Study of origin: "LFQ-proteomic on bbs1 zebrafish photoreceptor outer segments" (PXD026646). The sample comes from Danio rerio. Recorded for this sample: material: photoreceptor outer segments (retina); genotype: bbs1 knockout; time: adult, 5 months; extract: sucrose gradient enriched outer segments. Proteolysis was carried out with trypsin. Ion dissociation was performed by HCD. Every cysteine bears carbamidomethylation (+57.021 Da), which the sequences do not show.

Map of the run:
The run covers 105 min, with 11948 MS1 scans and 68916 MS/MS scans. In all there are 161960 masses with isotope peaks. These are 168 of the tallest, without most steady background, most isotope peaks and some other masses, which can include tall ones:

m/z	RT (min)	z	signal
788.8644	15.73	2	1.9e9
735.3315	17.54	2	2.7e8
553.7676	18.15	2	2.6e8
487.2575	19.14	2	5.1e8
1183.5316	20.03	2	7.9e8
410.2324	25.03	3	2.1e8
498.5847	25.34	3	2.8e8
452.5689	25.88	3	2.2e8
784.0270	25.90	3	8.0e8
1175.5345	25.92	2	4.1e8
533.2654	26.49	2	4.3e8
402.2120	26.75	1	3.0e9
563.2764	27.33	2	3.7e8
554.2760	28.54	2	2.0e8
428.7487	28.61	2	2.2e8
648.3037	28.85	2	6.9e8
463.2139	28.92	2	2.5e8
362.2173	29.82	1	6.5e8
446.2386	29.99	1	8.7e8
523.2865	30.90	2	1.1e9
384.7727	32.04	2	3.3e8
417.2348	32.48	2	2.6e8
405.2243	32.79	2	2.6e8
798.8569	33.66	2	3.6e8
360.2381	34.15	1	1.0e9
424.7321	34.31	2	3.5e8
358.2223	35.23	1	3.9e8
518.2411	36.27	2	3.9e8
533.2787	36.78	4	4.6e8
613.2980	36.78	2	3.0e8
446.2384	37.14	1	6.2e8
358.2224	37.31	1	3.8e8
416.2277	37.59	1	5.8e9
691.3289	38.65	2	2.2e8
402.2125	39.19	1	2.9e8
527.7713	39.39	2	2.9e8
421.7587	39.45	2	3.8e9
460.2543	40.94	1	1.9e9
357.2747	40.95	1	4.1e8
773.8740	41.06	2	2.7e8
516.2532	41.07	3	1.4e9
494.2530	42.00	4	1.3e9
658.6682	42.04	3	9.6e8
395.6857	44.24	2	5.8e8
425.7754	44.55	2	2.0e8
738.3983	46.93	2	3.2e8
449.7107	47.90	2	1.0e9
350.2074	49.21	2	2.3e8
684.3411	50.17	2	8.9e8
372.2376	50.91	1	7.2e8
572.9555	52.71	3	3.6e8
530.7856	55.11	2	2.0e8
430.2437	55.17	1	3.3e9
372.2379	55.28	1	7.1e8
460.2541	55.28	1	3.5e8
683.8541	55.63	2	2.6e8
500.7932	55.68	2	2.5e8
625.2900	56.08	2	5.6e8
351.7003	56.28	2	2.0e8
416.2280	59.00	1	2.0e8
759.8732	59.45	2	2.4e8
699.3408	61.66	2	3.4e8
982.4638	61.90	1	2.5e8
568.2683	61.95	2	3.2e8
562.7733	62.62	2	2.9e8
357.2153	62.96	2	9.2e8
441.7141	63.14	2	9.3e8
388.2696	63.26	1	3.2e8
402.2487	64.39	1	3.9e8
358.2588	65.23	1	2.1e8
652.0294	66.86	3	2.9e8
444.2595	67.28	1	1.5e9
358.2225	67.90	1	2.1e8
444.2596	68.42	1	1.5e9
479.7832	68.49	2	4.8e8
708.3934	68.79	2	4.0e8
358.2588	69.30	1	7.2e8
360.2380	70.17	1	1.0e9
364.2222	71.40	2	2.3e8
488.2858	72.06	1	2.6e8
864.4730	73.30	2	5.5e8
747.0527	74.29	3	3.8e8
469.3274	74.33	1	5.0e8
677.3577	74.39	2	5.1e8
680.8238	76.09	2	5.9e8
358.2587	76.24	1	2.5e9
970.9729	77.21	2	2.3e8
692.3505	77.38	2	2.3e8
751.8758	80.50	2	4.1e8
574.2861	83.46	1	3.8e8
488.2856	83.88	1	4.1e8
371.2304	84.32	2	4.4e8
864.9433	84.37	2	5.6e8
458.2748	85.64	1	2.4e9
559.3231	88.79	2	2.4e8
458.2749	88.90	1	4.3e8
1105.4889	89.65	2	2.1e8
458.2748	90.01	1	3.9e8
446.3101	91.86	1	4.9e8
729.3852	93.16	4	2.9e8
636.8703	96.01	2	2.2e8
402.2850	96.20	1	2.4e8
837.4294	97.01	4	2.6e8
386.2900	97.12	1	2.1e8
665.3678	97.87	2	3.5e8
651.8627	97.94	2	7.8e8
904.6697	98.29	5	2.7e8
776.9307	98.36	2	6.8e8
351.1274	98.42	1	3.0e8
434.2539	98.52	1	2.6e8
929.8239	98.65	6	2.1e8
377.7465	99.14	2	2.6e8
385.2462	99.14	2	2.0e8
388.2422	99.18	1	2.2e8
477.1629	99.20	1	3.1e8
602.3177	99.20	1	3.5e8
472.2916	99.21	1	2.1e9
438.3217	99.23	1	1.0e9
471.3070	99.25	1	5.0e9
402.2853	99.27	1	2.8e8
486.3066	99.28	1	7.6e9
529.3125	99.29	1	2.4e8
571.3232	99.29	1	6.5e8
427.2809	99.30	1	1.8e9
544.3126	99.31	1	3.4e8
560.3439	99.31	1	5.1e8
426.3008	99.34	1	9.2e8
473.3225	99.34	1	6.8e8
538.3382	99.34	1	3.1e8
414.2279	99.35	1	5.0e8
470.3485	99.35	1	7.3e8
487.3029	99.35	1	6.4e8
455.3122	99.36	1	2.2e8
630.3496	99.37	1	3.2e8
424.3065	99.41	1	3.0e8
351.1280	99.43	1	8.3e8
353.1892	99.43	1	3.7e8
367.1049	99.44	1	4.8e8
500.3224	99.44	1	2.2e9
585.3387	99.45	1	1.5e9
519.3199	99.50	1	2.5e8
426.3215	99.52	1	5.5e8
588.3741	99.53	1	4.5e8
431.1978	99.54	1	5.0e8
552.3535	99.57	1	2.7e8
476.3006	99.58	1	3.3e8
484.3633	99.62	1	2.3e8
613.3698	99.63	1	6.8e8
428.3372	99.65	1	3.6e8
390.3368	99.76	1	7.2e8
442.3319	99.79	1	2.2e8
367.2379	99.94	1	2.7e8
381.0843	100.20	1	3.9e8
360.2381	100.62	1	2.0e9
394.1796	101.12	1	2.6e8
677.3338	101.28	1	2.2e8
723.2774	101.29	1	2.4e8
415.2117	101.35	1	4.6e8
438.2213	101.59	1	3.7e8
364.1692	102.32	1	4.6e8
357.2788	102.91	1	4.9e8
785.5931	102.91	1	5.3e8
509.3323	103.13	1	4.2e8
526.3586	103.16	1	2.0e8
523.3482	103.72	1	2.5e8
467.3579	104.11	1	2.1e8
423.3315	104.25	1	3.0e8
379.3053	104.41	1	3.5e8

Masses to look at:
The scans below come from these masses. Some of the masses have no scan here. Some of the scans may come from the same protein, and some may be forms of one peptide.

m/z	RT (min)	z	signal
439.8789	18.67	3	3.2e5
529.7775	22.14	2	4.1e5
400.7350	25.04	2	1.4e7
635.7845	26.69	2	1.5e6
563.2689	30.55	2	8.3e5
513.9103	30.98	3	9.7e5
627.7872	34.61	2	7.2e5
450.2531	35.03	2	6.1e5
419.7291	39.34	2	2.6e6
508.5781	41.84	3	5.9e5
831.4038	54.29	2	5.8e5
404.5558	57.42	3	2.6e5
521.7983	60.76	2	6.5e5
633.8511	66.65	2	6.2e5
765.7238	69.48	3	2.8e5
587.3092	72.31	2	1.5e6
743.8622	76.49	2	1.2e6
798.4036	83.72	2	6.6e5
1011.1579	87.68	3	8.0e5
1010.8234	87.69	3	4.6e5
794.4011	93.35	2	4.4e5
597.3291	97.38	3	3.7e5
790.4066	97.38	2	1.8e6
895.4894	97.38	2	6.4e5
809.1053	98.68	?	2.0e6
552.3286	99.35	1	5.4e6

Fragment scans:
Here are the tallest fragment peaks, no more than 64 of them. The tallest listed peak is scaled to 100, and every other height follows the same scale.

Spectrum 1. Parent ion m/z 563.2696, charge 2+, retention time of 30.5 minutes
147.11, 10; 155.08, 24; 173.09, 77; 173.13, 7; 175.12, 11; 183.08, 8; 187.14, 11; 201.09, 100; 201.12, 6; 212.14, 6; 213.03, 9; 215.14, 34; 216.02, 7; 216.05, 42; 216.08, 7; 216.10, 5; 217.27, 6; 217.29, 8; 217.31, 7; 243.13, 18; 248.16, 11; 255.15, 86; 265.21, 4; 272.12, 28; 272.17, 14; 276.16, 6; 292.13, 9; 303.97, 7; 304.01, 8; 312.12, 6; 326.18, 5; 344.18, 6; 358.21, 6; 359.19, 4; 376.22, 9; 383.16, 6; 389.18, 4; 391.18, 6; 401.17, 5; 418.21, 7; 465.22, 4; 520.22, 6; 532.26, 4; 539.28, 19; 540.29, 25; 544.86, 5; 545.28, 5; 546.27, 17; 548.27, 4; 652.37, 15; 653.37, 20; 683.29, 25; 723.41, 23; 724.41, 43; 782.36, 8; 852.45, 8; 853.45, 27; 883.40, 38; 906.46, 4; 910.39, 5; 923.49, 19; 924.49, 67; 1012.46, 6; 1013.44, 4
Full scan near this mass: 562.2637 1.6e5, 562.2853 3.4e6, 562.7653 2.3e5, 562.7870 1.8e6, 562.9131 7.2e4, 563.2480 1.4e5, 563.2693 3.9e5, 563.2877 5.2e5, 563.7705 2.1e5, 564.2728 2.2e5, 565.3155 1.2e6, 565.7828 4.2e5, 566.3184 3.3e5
Fragment assignments:
147.11 y1 +K
276.16 y2 +E
391.18 y3 +D
520.22 y4 +E
683.29 y5 +Y
782.36 y6 +V
883.40 y7 +T
1012.46 y8 +E
243.13 b2 +LE
344.18 b3 +T
326.18 b3-H2O
215.14 a2
Top hit: LETVYEDEK 99%
Likely interfering peptide: AEAEALYQTK (2+, m/z 562.29): b2 201.09, y2 248.16, b3 272.12, y3 376.22, b4 401.17, y4 539.28, y5 652.37, y6 723.41, y7 852.45, y8 923.49

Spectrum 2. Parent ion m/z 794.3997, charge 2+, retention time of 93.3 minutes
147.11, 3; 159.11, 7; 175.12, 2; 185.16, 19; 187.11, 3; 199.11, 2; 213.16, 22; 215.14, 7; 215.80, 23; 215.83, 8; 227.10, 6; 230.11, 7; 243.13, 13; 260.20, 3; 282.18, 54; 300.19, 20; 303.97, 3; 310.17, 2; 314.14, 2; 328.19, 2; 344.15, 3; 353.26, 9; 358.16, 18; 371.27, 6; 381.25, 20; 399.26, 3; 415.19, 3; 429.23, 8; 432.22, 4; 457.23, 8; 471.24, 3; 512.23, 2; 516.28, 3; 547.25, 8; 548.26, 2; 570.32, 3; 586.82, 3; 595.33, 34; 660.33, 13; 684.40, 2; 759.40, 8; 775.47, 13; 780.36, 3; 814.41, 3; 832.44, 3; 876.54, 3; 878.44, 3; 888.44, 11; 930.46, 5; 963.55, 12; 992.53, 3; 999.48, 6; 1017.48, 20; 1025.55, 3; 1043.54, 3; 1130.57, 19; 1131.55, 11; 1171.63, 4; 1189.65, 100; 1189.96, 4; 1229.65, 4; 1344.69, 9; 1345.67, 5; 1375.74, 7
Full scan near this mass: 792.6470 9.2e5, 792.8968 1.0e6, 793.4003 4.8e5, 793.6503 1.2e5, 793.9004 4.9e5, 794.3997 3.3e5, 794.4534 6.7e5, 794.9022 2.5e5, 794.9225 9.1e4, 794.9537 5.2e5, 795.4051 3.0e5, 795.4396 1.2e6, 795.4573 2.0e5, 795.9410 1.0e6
Fragment assignments:
175.12 y1 +R
432.22 y3 +QE
547.25 y4 +D
660.33 y5 +I
759.40 y6 +V
888.44 y7 +E
1017.48 y8 +E
1130.57 y9 +L
1229.65 y10 +V
243.13 b2 +IE
358.16 b3 +D
457.23 b4 +V
570.32 b5 +L
999.48 y8-H2O
215.14 a2
429.23 a4
328.19 internal DVL
344.15 internal EDV
471.24 internal VLEE
Top hit: IEDVLEEVIDQER as its M+1 isotope 99%

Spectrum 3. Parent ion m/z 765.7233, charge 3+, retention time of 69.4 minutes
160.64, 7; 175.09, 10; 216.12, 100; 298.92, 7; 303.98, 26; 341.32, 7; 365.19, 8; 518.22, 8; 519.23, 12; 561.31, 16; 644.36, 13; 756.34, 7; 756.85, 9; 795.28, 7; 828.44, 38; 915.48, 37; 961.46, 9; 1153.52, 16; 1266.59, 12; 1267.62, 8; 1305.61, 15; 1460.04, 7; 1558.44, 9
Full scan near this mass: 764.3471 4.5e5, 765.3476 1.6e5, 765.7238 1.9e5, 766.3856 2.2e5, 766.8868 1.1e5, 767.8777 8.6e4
Fragment assignments:
644.36 y6
828.44 y8 +PS
915.48 y9 +S
365.19 b3 +HNL
561.31 b5 +PV
1153.52 b11
1266.59 b12 +L
Top hit: HNLPVSSSSEDLLSPSPLSEAK as its M+1 isotope 90%

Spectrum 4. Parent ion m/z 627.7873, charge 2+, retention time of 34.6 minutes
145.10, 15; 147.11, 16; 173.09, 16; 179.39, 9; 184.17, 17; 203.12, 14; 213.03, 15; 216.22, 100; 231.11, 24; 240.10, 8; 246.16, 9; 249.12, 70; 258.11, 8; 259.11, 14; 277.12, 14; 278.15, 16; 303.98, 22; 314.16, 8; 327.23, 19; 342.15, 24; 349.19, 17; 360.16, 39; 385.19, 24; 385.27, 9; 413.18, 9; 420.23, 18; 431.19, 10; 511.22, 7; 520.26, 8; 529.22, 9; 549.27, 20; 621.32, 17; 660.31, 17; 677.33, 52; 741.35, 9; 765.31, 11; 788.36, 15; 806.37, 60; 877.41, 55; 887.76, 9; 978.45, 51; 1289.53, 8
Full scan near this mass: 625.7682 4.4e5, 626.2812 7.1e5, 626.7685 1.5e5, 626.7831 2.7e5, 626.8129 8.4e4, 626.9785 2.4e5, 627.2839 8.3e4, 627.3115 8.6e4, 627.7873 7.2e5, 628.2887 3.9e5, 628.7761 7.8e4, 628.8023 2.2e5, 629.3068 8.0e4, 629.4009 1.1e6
Fragment assignments:
147.11 y1 +K
278.15 y2 +M
349.19 y3 +A
420.23 y4 +A
549.27 y5 +E
677.33 y6 +Q
806.37 y7 +E
877.41 y8 +A
978.45 y9 +T
277.12 b2 +EF
660.31 y6-NH3
788.36 y7-H2O
259.11 b2-H2O
360.16 b3-H2O
431.19 b4-H2O
249.12 a2
145.10 internal TA-CO
173.09 internal TA
Top hit: EFTAEQEAAMK 99%

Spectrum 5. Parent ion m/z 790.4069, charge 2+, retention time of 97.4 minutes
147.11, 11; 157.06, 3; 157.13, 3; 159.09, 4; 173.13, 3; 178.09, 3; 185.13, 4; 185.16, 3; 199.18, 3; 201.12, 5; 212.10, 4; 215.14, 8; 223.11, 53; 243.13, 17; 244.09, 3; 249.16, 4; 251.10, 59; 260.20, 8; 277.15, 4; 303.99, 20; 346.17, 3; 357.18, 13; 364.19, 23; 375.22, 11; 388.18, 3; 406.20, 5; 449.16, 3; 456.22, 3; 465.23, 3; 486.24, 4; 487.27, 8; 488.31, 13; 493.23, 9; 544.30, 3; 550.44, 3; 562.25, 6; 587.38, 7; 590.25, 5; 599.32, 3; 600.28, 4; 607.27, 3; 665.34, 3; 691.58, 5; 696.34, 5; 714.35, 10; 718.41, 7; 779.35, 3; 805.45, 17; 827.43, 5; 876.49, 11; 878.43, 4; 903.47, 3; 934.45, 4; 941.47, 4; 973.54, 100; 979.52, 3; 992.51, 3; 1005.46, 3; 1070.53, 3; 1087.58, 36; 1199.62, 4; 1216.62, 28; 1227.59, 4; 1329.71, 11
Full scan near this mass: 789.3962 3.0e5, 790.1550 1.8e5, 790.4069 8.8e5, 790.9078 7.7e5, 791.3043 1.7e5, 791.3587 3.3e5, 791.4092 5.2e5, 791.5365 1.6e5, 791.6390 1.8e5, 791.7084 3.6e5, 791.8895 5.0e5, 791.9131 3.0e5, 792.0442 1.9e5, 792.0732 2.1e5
Fragment assignments:
147.11 y1 +K
260.20 y2 +L
375.22 y3 +D
488.31 y4 +L
587.38 y5 +V
718.41 y6 +M
805.45 y7 +S
876.49 y8 +A
973.54 y9 +P
487.27 y9++
1087.58 y10 +N
1216.62 y11 +E
1329.71 y12 +L
251.10 b2 +SY
364.19 b3 +L
493.23 b4 +E
607.27 b5 +N
346.17 b3-H2O
590.25 b5-NH3
223.11 a2
465.23 a4
212.10 internal NP
215.14 internal LE-CO
243.13 internal LE
244.09 internal EN
249.16 internal YL-CO
277.15 internal YL
357.18 internal LEN
406.20 internal YLE
486.24 internal PASMV
599.32 internal PASMVL
Top hit: SYLENPASMVLDLK 99%

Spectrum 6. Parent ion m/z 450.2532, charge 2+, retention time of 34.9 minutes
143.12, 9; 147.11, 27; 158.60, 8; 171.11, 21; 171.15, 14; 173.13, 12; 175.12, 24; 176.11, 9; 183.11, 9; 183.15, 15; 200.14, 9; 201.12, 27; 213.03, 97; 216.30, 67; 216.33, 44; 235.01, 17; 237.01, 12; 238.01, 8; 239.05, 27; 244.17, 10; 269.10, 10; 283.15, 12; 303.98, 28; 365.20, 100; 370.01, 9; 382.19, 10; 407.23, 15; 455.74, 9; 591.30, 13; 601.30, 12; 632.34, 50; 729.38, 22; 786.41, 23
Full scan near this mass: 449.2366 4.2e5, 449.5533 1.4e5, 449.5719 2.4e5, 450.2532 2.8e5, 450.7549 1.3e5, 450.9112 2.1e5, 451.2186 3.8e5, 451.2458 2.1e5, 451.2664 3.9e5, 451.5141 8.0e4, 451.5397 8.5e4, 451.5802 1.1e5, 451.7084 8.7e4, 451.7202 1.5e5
Fragment assignments:
147.11 y1 +K
244.17 y2 +P
407.23 y3 +Y
632.34 y5 +PQ
365.20 y6++ +P
171.11 b2 +LG
143.12 a2
Top hit: LGPPQYPK 99%

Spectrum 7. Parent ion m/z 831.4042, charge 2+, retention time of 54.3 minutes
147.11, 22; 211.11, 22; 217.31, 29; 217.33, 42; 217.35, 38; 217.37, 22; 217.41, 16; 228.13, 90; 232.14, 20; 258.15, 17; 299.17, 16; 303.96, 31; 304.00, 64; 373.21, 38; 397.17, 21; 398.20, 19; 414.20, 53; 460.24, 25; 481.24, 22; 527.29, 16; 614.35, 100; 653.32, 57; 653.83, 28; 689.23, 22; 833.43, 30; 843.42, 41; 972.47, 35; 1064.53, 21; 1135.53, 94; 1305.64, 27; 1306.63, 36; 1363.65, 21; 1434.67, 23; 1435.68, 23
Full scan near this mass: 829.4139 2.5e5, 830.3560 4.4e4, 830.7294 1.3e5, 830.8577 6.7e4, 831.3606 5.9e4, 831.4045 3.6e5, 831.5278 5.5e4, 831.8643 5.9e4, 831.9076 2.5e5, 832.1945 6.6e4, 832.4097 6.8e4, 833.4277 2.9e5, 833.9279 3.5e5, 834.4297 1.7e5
Fragment assignments:
147.11 y1 +K
614.35 y5
843.42 y7 +ND
972.47 y8 +E
1135.53 y9 +Y
1363.65 y11 +DI
1434.67 y12 +A
228.13 b2 +LN
299.17 b3 +A
414.20 b4 +D
527.29 b5 +I
258.15 y2-NH3
211.11 b2-NH3
397.17 b4-NH3
1435.68 y12 M+1
Top hit: LNADIYENDPELQK 99%

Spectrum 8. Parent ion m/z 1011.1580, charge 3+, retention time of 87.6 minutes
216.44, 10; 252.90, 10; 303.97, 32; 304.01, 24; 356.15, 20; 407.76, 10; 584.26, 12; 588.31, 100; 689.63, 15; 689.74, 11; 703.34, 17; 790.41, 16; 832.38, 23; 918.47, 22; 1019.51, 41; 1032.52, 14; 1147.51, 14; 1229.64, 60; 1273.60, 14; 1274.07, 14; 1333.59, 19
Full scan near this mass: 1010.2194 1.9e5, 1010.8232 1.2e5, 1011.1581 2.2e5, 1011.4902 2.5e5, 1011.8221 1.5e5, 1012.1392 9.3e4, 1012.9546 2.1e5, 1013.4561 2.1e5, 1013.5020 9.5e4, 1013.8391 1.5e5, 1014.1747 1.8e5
Fragment assignments:
588.31 y6
703.34 y7 +D
832.38 y8 +E
1032.52 y10 +SL
1147.51 y11 +D
1333.59 y13 +DA
790.41 b6
918.47 b7 +Q
1019.51 b8 +T
1229.64 b10 +PL
356.15 internal PEE
584.26 internal PEEID
Top hit: RLDEYLQTPLPEEIDADSLEDPGASTR as its M+1 isotope 90%

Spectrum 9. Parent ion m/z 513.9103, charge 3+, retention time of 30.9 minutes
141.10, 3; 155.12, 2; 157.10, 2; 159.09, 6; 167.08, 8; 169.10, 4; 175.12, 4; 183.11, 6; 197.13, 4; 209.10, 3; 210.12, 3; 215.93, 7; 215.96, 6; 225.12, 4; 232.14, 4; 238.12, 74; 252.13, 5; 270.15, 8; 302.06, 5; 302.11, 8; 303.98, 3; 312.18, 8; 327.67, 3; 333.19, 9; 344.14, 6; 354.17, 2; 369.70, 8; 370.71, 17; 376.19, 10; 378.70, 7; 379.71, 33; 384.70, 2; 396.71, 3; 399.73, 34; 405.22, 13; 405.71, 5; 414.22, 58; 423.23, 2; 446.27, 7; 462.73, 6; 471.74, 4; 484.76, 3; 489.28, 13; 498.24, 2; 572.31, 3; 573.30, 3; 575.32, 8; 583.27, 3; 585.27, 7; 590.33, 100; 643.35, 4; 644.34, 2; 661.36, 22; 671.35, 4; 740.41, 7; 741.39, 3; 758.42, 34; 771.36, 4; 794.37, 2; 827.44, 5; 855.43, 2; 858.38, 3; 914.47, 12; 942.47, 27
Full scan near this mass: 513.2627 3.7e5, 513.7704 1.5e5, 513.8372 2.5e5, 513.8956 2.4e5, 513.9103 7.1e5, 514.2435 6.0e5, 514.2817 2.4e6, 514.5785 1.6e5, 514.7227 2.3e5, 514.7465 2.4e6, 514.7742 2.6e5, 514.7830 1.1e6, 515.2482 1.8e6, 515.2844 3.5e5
Fragment assignments:
175.12 y1 +R
312.18 y2 +H
498.24 y4 +AD
585.27 y5 +S
771.36 y6 +W
858.38 y7 +S
209.10 b2 +AH
583.27 b5 +IM[Oxidation]N
159.09 immonium W
Top hit: AHIM[Oxidation]NVSWSADHR 90%

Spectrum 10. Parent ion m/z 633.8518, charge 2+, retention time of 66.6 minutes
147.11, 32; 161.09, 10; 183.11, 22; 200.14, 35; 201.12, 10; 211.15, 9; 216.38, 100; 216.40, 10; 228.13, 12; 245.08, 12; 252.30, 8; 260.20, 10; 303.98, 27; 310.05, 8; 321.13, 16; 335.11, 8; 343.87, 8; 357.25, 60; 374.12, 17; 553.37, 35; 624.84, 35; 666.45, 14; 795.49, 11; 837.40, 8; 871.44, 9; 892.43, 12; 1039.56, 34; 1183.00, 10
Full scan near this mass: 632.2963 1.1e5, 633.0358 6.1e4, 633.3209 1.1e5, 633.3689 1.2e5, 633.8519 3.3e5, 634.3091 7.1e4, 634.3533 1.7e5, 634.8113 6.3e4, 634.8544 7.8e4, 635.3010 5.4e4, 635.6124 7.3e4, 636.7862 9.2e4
Fragment assignments:
147.11 y1 +K
260.20 y2 +L
357.25 y3 +P
553.37 y5 +PV
666.45 y6 +I
795.49 y7 +E
1039.56 y9 +DE
228.13 b2 +QV
200.14 a2
624.84 p-H2O++
211.15 internal IP
245.08 internal DE
374.12 internal DEE
Top hit: QVDEEIPVPLK 99%

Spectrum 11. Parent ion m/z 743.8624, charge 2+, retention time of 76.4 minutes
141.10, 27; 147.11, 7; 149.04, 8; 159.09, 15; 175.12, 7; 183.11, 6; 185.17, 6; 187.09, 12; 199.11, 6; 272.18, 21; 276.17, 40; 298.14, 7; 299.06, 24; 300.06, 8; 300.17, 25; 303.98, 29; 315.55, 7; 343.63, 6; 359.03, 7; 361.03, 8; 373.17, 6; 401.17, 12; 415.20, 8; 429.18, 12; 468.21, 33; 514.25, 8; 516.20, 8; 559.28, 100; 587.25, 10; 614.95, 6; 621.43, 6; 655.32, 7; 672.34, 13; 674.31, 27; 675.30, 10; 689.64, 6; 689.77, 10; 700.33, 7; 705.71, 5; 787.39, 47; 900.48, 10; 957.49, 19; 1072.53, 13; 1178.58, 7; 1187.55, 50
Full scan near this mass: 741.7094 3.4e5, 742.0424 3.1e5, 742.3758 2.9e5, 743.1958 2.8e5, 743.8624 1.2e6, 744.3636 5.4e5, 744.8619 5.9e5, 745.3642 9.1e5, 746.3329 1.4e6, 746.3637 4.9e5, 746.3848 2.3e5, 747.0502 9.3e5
Fragment assignments:
175.12 y1 +R
276.17 y2 +T
559.28 y5 +PAD
674.31 y6 +D
787.39 y7 +I
900.48 y8 +I
957.49 y9 +G
1072.53 y10 +D
1187.55 y11 +D
300.17 b2 +LW
415.20 b3 +D
587.25 b5 +DG
700.33 b6 +I
272.18 a2
672.34 a6
401.17 internal DDGI
159.09 immonium W
Top hit: LWDDGIIDPADTR 99%

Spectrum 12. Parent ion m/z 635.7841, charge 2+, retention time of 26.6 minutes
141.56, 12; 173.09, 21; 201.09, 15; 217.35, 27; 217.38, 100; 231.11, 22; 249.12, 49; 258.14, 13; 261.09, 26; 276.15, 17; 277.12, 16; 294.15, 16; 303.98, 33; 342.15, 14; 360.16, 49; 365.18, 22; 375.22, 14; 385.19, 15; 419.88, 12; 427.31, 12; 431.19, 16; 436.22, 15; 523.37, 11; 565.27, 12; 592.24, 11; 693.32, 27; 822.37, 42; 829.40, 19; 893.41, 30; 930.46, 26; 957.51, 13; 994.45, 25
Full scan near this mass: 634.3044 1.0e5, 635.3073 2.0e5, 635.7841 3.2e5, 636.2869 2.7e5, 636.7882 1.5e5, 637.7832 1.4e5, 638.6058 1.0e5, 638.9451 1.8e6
Relative to scan 4, this peptide measures about 15.99 Da heavier. Shared peaks include scan 4's b2. Shifted by that mass: scan 4's y2 to 294.15, y3 to 365.18, y4 to 436.22, y5 to 565.27, y6 to 693.32.
Fragment assignments:
294.15 y2 +M[Oxidation]K
365.18 y3 +A
436.22 y4 +A
565.27 y5 +E
693.32 y6 +Q
822.37 y7 +E
893.41 y8 +A
994.45 y9 +T
277.12 b2 +EF
829.40 y8-CH4SO
360.16 b3-H2O
431.19 b4-H2O
249.12 a2
173.09 internal TA
201.09 internal AE
Top hit: EFTAEQEAAM[Oxidation]K 99%

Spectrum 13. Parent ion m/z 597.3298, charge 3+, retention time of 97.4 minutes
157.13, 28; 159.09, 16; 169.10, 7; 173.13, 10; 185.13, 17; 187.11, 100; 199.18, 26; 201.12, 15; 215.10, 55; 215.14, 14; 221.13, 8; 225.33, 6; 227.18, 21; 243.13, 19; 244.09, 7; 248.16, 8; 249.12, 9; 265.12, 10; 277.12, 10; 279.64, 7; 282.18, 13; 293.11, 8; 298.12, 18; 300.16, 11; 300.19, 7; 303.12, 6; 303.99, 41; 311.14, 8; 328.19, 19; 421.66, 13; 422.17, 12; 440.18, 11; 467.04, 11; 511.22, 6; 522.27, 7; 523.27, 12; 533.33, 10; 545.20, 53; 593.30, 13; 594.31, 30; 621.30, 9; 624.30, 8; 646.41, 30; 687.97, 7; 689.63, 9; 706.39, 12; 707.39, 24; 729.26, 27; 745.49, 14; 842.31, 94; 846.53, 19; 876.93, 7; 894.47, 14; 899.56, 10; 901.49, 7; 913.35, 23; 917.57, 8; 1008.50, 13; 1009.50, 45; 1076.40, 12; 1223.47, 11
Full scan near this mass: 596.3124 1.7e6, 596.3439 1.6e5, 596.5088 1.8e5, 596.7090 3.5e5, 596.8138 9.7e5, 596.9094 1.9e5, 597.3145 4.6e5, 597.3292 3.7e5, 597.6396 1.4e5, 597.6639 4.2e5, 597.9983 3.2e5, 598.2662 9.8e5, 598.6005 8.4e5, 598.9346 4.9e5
Fragment assignments:
248.16 y2 +TK
533.33 y5 +ATI
646.41 y6 +L
745.49 y7 +V
846.53 y8 +T
917.57 y9 +A
201.12 b2 +IS
300.19 b3 +V
899.56 y9-H2O
282.18 b3-H2O
173.13 a2
Top hit: ISVMGGEQAATVLATITK 90%

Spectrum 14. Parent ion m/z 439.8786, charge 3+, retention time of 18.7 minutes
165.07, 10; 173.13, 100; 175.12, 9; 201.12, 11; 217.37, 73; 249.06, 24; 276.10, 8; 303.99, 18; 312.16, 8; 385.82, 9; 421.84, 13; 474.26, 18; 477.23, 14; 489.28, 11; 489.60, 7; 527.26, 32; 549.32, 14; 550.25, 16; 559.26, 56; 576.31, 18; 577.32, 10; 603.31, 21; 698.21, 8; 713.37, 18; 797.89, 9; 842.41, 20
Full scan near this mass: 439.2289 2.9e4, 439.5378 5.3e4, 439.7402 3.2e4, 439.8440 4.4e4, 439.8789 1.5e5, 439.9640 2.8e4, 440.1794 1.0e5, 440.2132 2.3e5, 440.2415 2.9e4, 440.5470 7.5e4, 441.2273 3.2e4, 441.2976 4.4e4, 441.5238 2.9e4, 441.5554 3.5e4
Fragment assignments:
175.12 y1 +R
489.28 y4 +SLN
576.31 y5 +S
713.37 y6 +H
842.41 y7 +E
559.26 y9++ +M[Oxidation]Q
201.12 b2 +SI
477.23 y8-NH3++
527.26 y9-CH4SO++
550.25 y9-H2O++
173.13 a2
Top hit: SIM[Oxidation]QEHSSLNR 98%

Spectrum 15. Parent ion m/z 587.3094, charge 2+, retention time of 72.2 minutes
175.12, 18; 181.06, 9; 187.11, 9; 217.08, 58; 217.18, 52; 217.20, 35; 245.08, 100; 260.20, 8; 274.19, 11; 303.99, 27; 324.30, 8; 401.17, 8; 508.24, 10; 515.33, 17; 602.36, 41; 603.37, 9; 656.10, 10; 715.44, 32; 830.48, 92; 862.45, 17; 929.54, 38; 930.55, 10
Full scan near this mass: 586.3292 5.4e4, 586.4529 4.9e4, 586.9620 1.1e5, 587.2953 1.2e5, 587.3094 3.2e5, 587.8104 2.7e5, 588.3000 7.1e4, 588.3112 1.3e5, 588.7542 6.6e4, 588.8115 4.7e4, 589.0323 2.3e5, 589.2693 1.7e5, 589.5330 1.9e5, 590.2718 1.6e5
Fragment assignments:
175.12 y1 +R
274.19 y2 +V
515.33 y4 +QL
602.36 y5 +S
715.44 y6 +L
830.48 y7 +D
929.54 y8 +V
245.08 b2 +DE
217.08 a2
Top hit: DEVDLSQLVR 99%

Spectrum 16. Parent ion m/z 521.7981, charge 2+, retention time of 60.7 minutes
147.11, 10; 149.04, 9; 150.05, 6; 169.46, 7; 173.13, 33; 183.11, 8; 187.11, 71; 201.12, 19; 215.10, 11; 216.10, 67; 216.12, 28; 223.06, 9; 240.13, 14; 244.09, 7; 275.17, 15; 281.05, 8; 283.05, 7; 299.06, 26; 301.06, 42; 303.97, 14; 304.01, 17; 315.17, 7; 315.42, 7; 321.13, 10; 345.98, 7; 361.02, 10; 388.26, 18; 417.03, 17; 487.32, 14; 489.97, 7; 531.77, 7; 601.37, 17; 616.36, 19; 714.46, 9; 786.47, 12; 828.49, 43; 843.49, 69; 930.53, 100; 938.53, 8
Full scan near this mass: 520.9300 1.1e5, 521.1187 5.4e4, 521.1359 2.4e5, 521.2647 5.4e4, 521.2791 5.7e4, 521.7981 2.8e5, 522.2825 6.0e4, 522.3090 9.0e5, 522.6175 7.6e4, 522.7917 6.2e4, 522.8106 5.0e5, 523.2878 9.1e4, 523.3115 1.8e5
Fragment assignments:
147.11 y1 +K
487.32 y4 +QVL
601.37 y5 +N
714.46 y6 +I
828.49 y7 +N
215.10 b2 +DV
187.11 a2
Top hit: DVNINQVLK 98%

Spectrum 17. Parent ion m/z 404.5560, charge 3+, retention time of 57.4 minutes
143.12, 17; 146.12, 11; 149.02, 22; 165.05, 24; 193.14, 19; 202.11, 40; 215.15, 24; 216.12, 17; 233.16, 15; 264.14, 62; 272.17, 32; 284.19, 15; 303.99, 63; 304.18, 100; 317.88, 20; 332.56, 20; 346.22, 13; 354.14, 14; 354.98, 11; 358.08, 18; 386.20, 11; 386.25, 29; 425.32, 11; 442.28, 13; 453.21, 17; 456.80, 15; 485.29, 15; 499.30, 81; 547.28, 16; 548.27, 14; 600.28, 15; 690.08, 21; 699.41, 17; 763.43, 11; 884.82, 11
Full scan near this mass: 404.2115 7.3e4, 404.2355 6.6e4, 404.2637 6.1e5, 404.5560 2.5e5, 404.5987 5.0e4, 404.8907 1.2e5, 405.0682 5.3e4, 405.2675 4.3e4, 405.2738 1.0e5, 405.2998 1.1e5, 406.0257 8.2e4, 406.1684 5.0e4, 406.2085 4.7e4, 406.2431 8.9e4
Fragment assignments:
272.17 y2 +PR
442.28 y4 +GL
499.30 y5 +G
354.14 b3 +TDH
453.21 b4 +V
600.28 b5 +F
Top hit: TDHVFIGGLPR 99%

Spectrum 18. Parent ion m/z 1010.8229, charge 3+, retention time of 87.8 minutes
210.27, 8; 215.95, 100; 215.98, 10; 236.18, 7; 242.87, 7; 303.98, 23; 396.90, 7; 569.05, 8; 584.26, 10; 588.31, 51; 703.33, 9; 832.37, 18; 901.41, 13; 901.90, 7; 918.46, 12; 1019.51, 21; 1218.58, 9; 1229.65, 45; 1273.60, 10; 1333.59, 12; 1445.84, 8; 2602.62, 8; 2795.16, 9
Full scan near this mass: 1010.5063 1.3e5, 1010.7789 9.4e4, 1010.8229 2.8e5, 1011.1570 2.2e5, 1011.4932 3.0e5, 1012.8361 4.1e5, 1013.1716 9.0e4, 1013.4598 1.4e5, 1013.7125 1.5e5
Fragment assignments:
588.31 y6
703.33 y7 +D
832.37 y8 +E
1218.58 y12
1333.59 y13 +D
901.41 y17++
918.46 b7
1019.51 b8 +T
1229.65 b10 +PL
584.26 internal PEEID
Top hit: RLDEYLQTPLPEEIDADSLEDPGASTR 90%

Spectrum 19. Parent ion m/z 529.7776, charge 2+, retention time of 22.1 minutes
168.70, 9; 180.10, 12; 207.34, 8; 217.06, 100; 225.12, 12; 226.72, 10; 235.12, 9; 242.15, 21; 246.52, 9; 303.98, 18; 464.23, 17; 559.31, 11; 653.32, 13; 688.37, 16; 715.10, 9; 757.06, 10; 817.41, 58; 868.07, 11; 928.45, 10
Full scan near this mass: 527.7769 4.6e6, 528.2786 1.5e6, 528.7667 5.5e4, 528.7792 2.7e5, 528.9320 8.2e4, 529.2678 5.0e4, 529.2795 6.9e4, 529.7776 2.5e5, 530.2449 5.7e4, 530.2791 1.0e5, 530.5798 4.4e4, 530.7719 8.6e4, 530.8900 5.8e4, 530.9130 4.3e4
Fragment assignments:
559.31 y5
688.37 y6 +E
817.41 y7 +E
242.15 b2 +IQ
928.45 y8-NH3
464.23 y8-H2O++
225.12 b2-NH3
Top hit: IQEELNQGK 90%

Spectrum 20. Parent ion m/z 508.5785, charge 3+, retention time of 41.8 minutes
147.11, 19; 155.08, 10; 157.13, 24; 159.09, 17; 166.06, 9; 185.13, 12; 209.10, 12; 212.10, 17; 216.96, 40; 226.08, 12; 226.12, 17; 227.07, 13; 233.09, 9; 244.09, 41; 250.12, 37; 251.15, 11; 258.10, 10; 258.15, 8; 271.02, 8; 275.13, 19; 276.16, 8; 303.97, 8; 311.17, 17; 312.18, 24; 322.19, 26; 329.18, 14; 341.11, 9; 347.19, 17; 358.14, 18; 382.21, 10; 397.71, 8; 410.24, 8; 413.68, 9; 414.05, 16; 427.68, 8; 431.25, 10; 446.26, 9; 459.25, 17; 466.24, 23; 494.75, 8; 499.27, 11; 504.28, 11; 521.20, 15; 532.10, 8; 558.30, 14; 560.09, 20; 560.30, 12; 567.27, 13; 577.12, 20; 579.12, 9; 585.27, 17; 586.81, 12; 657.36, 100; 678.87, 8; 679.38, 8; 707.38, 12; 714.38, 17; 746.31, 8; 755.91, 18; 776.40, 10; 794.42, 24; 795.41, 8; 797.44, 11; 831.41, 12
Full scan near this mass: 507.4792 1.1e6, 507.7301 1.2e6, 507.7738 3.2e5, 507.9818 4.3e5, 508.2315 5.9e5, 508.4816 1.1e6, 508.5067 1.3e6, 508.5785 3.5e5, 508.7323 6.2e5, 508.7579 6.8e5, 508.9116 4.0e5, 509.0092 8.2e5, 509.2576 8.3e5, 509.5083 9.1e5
Compared with scan 9, the neutral mass is about 16.00 Da lighter. Recurring here: scan 9's b2, y2 and y5. Moved by the same mass: that scan's b5 to 567.27.
Fragment assignments:
312.18 y2 +HR
585.27 y5 +SAD
209.10 b2 +AH
322.19 b3 +I
567.27 b5 +MN
159.09 immonium W
Top hit: AHIMNVSWSADHR 90%

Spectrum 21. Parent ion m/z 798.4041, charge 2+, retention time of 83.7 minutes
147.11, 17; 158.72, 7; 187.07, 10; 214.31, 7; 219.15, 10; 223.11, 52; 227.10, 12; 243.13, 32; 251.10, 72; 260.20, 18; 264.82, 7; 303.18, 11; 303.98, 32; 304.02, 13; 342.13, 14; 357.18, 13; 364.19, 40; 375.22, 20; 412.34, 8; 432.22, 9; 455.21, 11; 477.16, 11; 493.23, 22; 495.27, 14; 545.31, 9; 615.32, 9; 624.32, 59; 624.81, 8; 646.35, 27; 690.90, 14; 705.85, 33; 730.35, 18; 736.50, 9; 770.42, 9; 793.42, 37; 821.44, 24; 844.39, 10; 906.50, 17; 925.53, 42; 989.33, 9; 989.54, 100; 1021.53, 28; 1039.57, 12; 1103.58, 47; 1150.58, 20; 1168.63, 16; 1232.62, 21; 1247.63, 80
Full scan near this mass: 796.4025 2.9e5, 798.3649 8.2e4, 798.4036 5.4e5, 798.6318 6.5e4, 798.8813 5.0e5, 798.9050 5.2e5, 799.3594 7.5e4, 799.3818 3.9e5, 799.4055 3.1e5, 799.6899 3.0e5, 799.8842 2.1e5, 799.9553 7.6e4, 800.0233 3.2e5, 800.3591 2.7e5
Against scan 5, this peptide measures about 15.99 Da heavier. Recurring here: that scan's b2, b3, b4, y1, y2 and y3. Moved by the same mass, divided by the ion's charge: that scan's y7 to 821.44, y9 to 989.54, y9++ to 495.27, y10 to 1103.58, y11 to 1232.62.
Fragment assignments:
147.11 y1 +K
260.20 y2 +L
375.22 y3 +D
821.44 y7
989.54 y9 +PA
495.27 y9++
1103.58 y10 +N
1232.62 y11 +E
251.10 b2 +SY
364.19 b3 +L
493.23 b4 +E
925.53 y9-CH4SO
1039.57 y10-CH4SO
844.39 b8-H2O
223.11 a2
243.13 internal LE
357.18 internal LEN
615.32 internal PASM[Oxidation]VL
Top hit: SYLENPASM[Oxidation]VLDLK 99%
Likely interfering peptide: GEYPEDLFTLEQR (2+, m/z 798.88): b2 187.07, y2 303.18, y3 432.22, y4 545.31, y5 646.35, y7 906.50, y8 1021.53, y9 1150.58, y10 1247.63

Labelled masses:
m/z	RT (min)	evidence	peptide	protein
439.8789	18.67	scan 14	SIM[Oxidation]QEHSSLNR	Uncharacterized protein isoform X1 (A0AC58JFY7)
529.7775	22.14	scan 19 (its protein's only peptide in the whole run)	IQEELNQGK	dhrsx (rests on one peptide)
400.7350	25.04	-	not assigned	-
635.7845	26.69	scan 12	EFTAEQEAAM[Oxidation]K	mccc2
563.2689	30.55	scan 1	LETVYEDEK	Uncharacterized protein isoform X1 (A0AC58JFY7)
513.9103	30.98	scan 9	AHIM[Oxidation]NVSWSADHR	dbt
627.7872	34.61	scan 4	EFTAEQEAAMK	mccc2
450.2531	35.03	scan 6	LGPPQYPK	Uncharacterized protein isoform X1 (A0AC58JFY7)
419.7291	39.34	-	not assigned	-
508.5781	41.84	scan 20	AHIMNVSWSADHR	dbt
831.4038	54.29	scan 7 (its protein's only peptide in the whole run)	LNADIYENDPELQK	adi1 (rests on one peptide)
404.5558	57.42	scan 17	TDHVFIGGLPR	eys
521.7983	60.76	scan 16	DVNINQVLK	Uncharacterized protein isoform X1 (A0AC58JFY7)
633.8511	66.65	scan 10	QVDEEIPVPLK	Uncharacterized protein isoform X1 (A0AC58JFY7)
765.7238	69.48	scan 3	HNLPVSSSSEDLLSPSPLSEAK as its M+1 isotope	ppp1r9a
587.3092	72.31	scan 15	DEVDLSQLVR	dbt
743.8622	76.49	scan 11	LWDDGIIDPADTR	mccc2
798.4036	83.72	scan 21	SYLENPASM[Oxidation]VLDLK	dbt
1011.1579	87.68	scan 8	RLDEYLQTPLPEEIDADSLEDPGASTR as its M+1 isotope	Uncharacterized protein isoform X1 (A0AC58JFY7)
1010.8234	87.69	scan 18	RLDEYLQTPLPEEIDADSLEDPGASTR	Uncharacterized protein isoform X1 (A0AC58JFY7)
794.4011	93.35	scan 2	IEDVLEEVIDQER as its M+1 isotope	Uncharacterized protein isoform X1 (A0AC58JFY7)
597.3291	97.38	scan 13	ISVMGGEQAATVLATITK	mccc2
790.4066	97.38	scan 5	SYLENPASMVLDLK	dbt
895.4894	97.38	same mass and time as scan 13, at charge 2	ISVMGGEQAATVLATITK	mccc2
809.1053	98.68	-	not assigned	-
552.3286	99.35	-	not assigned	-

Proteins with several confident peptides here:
- Scans 1, 2, 6, 8, 10, 14, 16 and 18: 7 peptides of Uncharacterized protein isoform X1 (LOC100333907, A0AC58JFY7). These scans cover residues 74-86, 152-160, 293-303, 348-356, 399-409, 708-715 and 759-785 of its 861 residues.
- Scans 4, 11, 12 and 13: 3 peptides of Methylcrotonoyl-CoA carboxylase beta chain, mitochondrial (mccc2, Q6NWI5). These scans cover residues 473-490, 499-509 and 529-541 of its 566 residues.
- Scans 5, 9, 15, 20 and 21: 3 peptides of Dihydrolipoamide acetyltransferase component of pyruvate dehydrogenase complex (dbt, Q5BKV3). These scans cover residues 291-300, 452-464 and 480-493 of its 493 residues.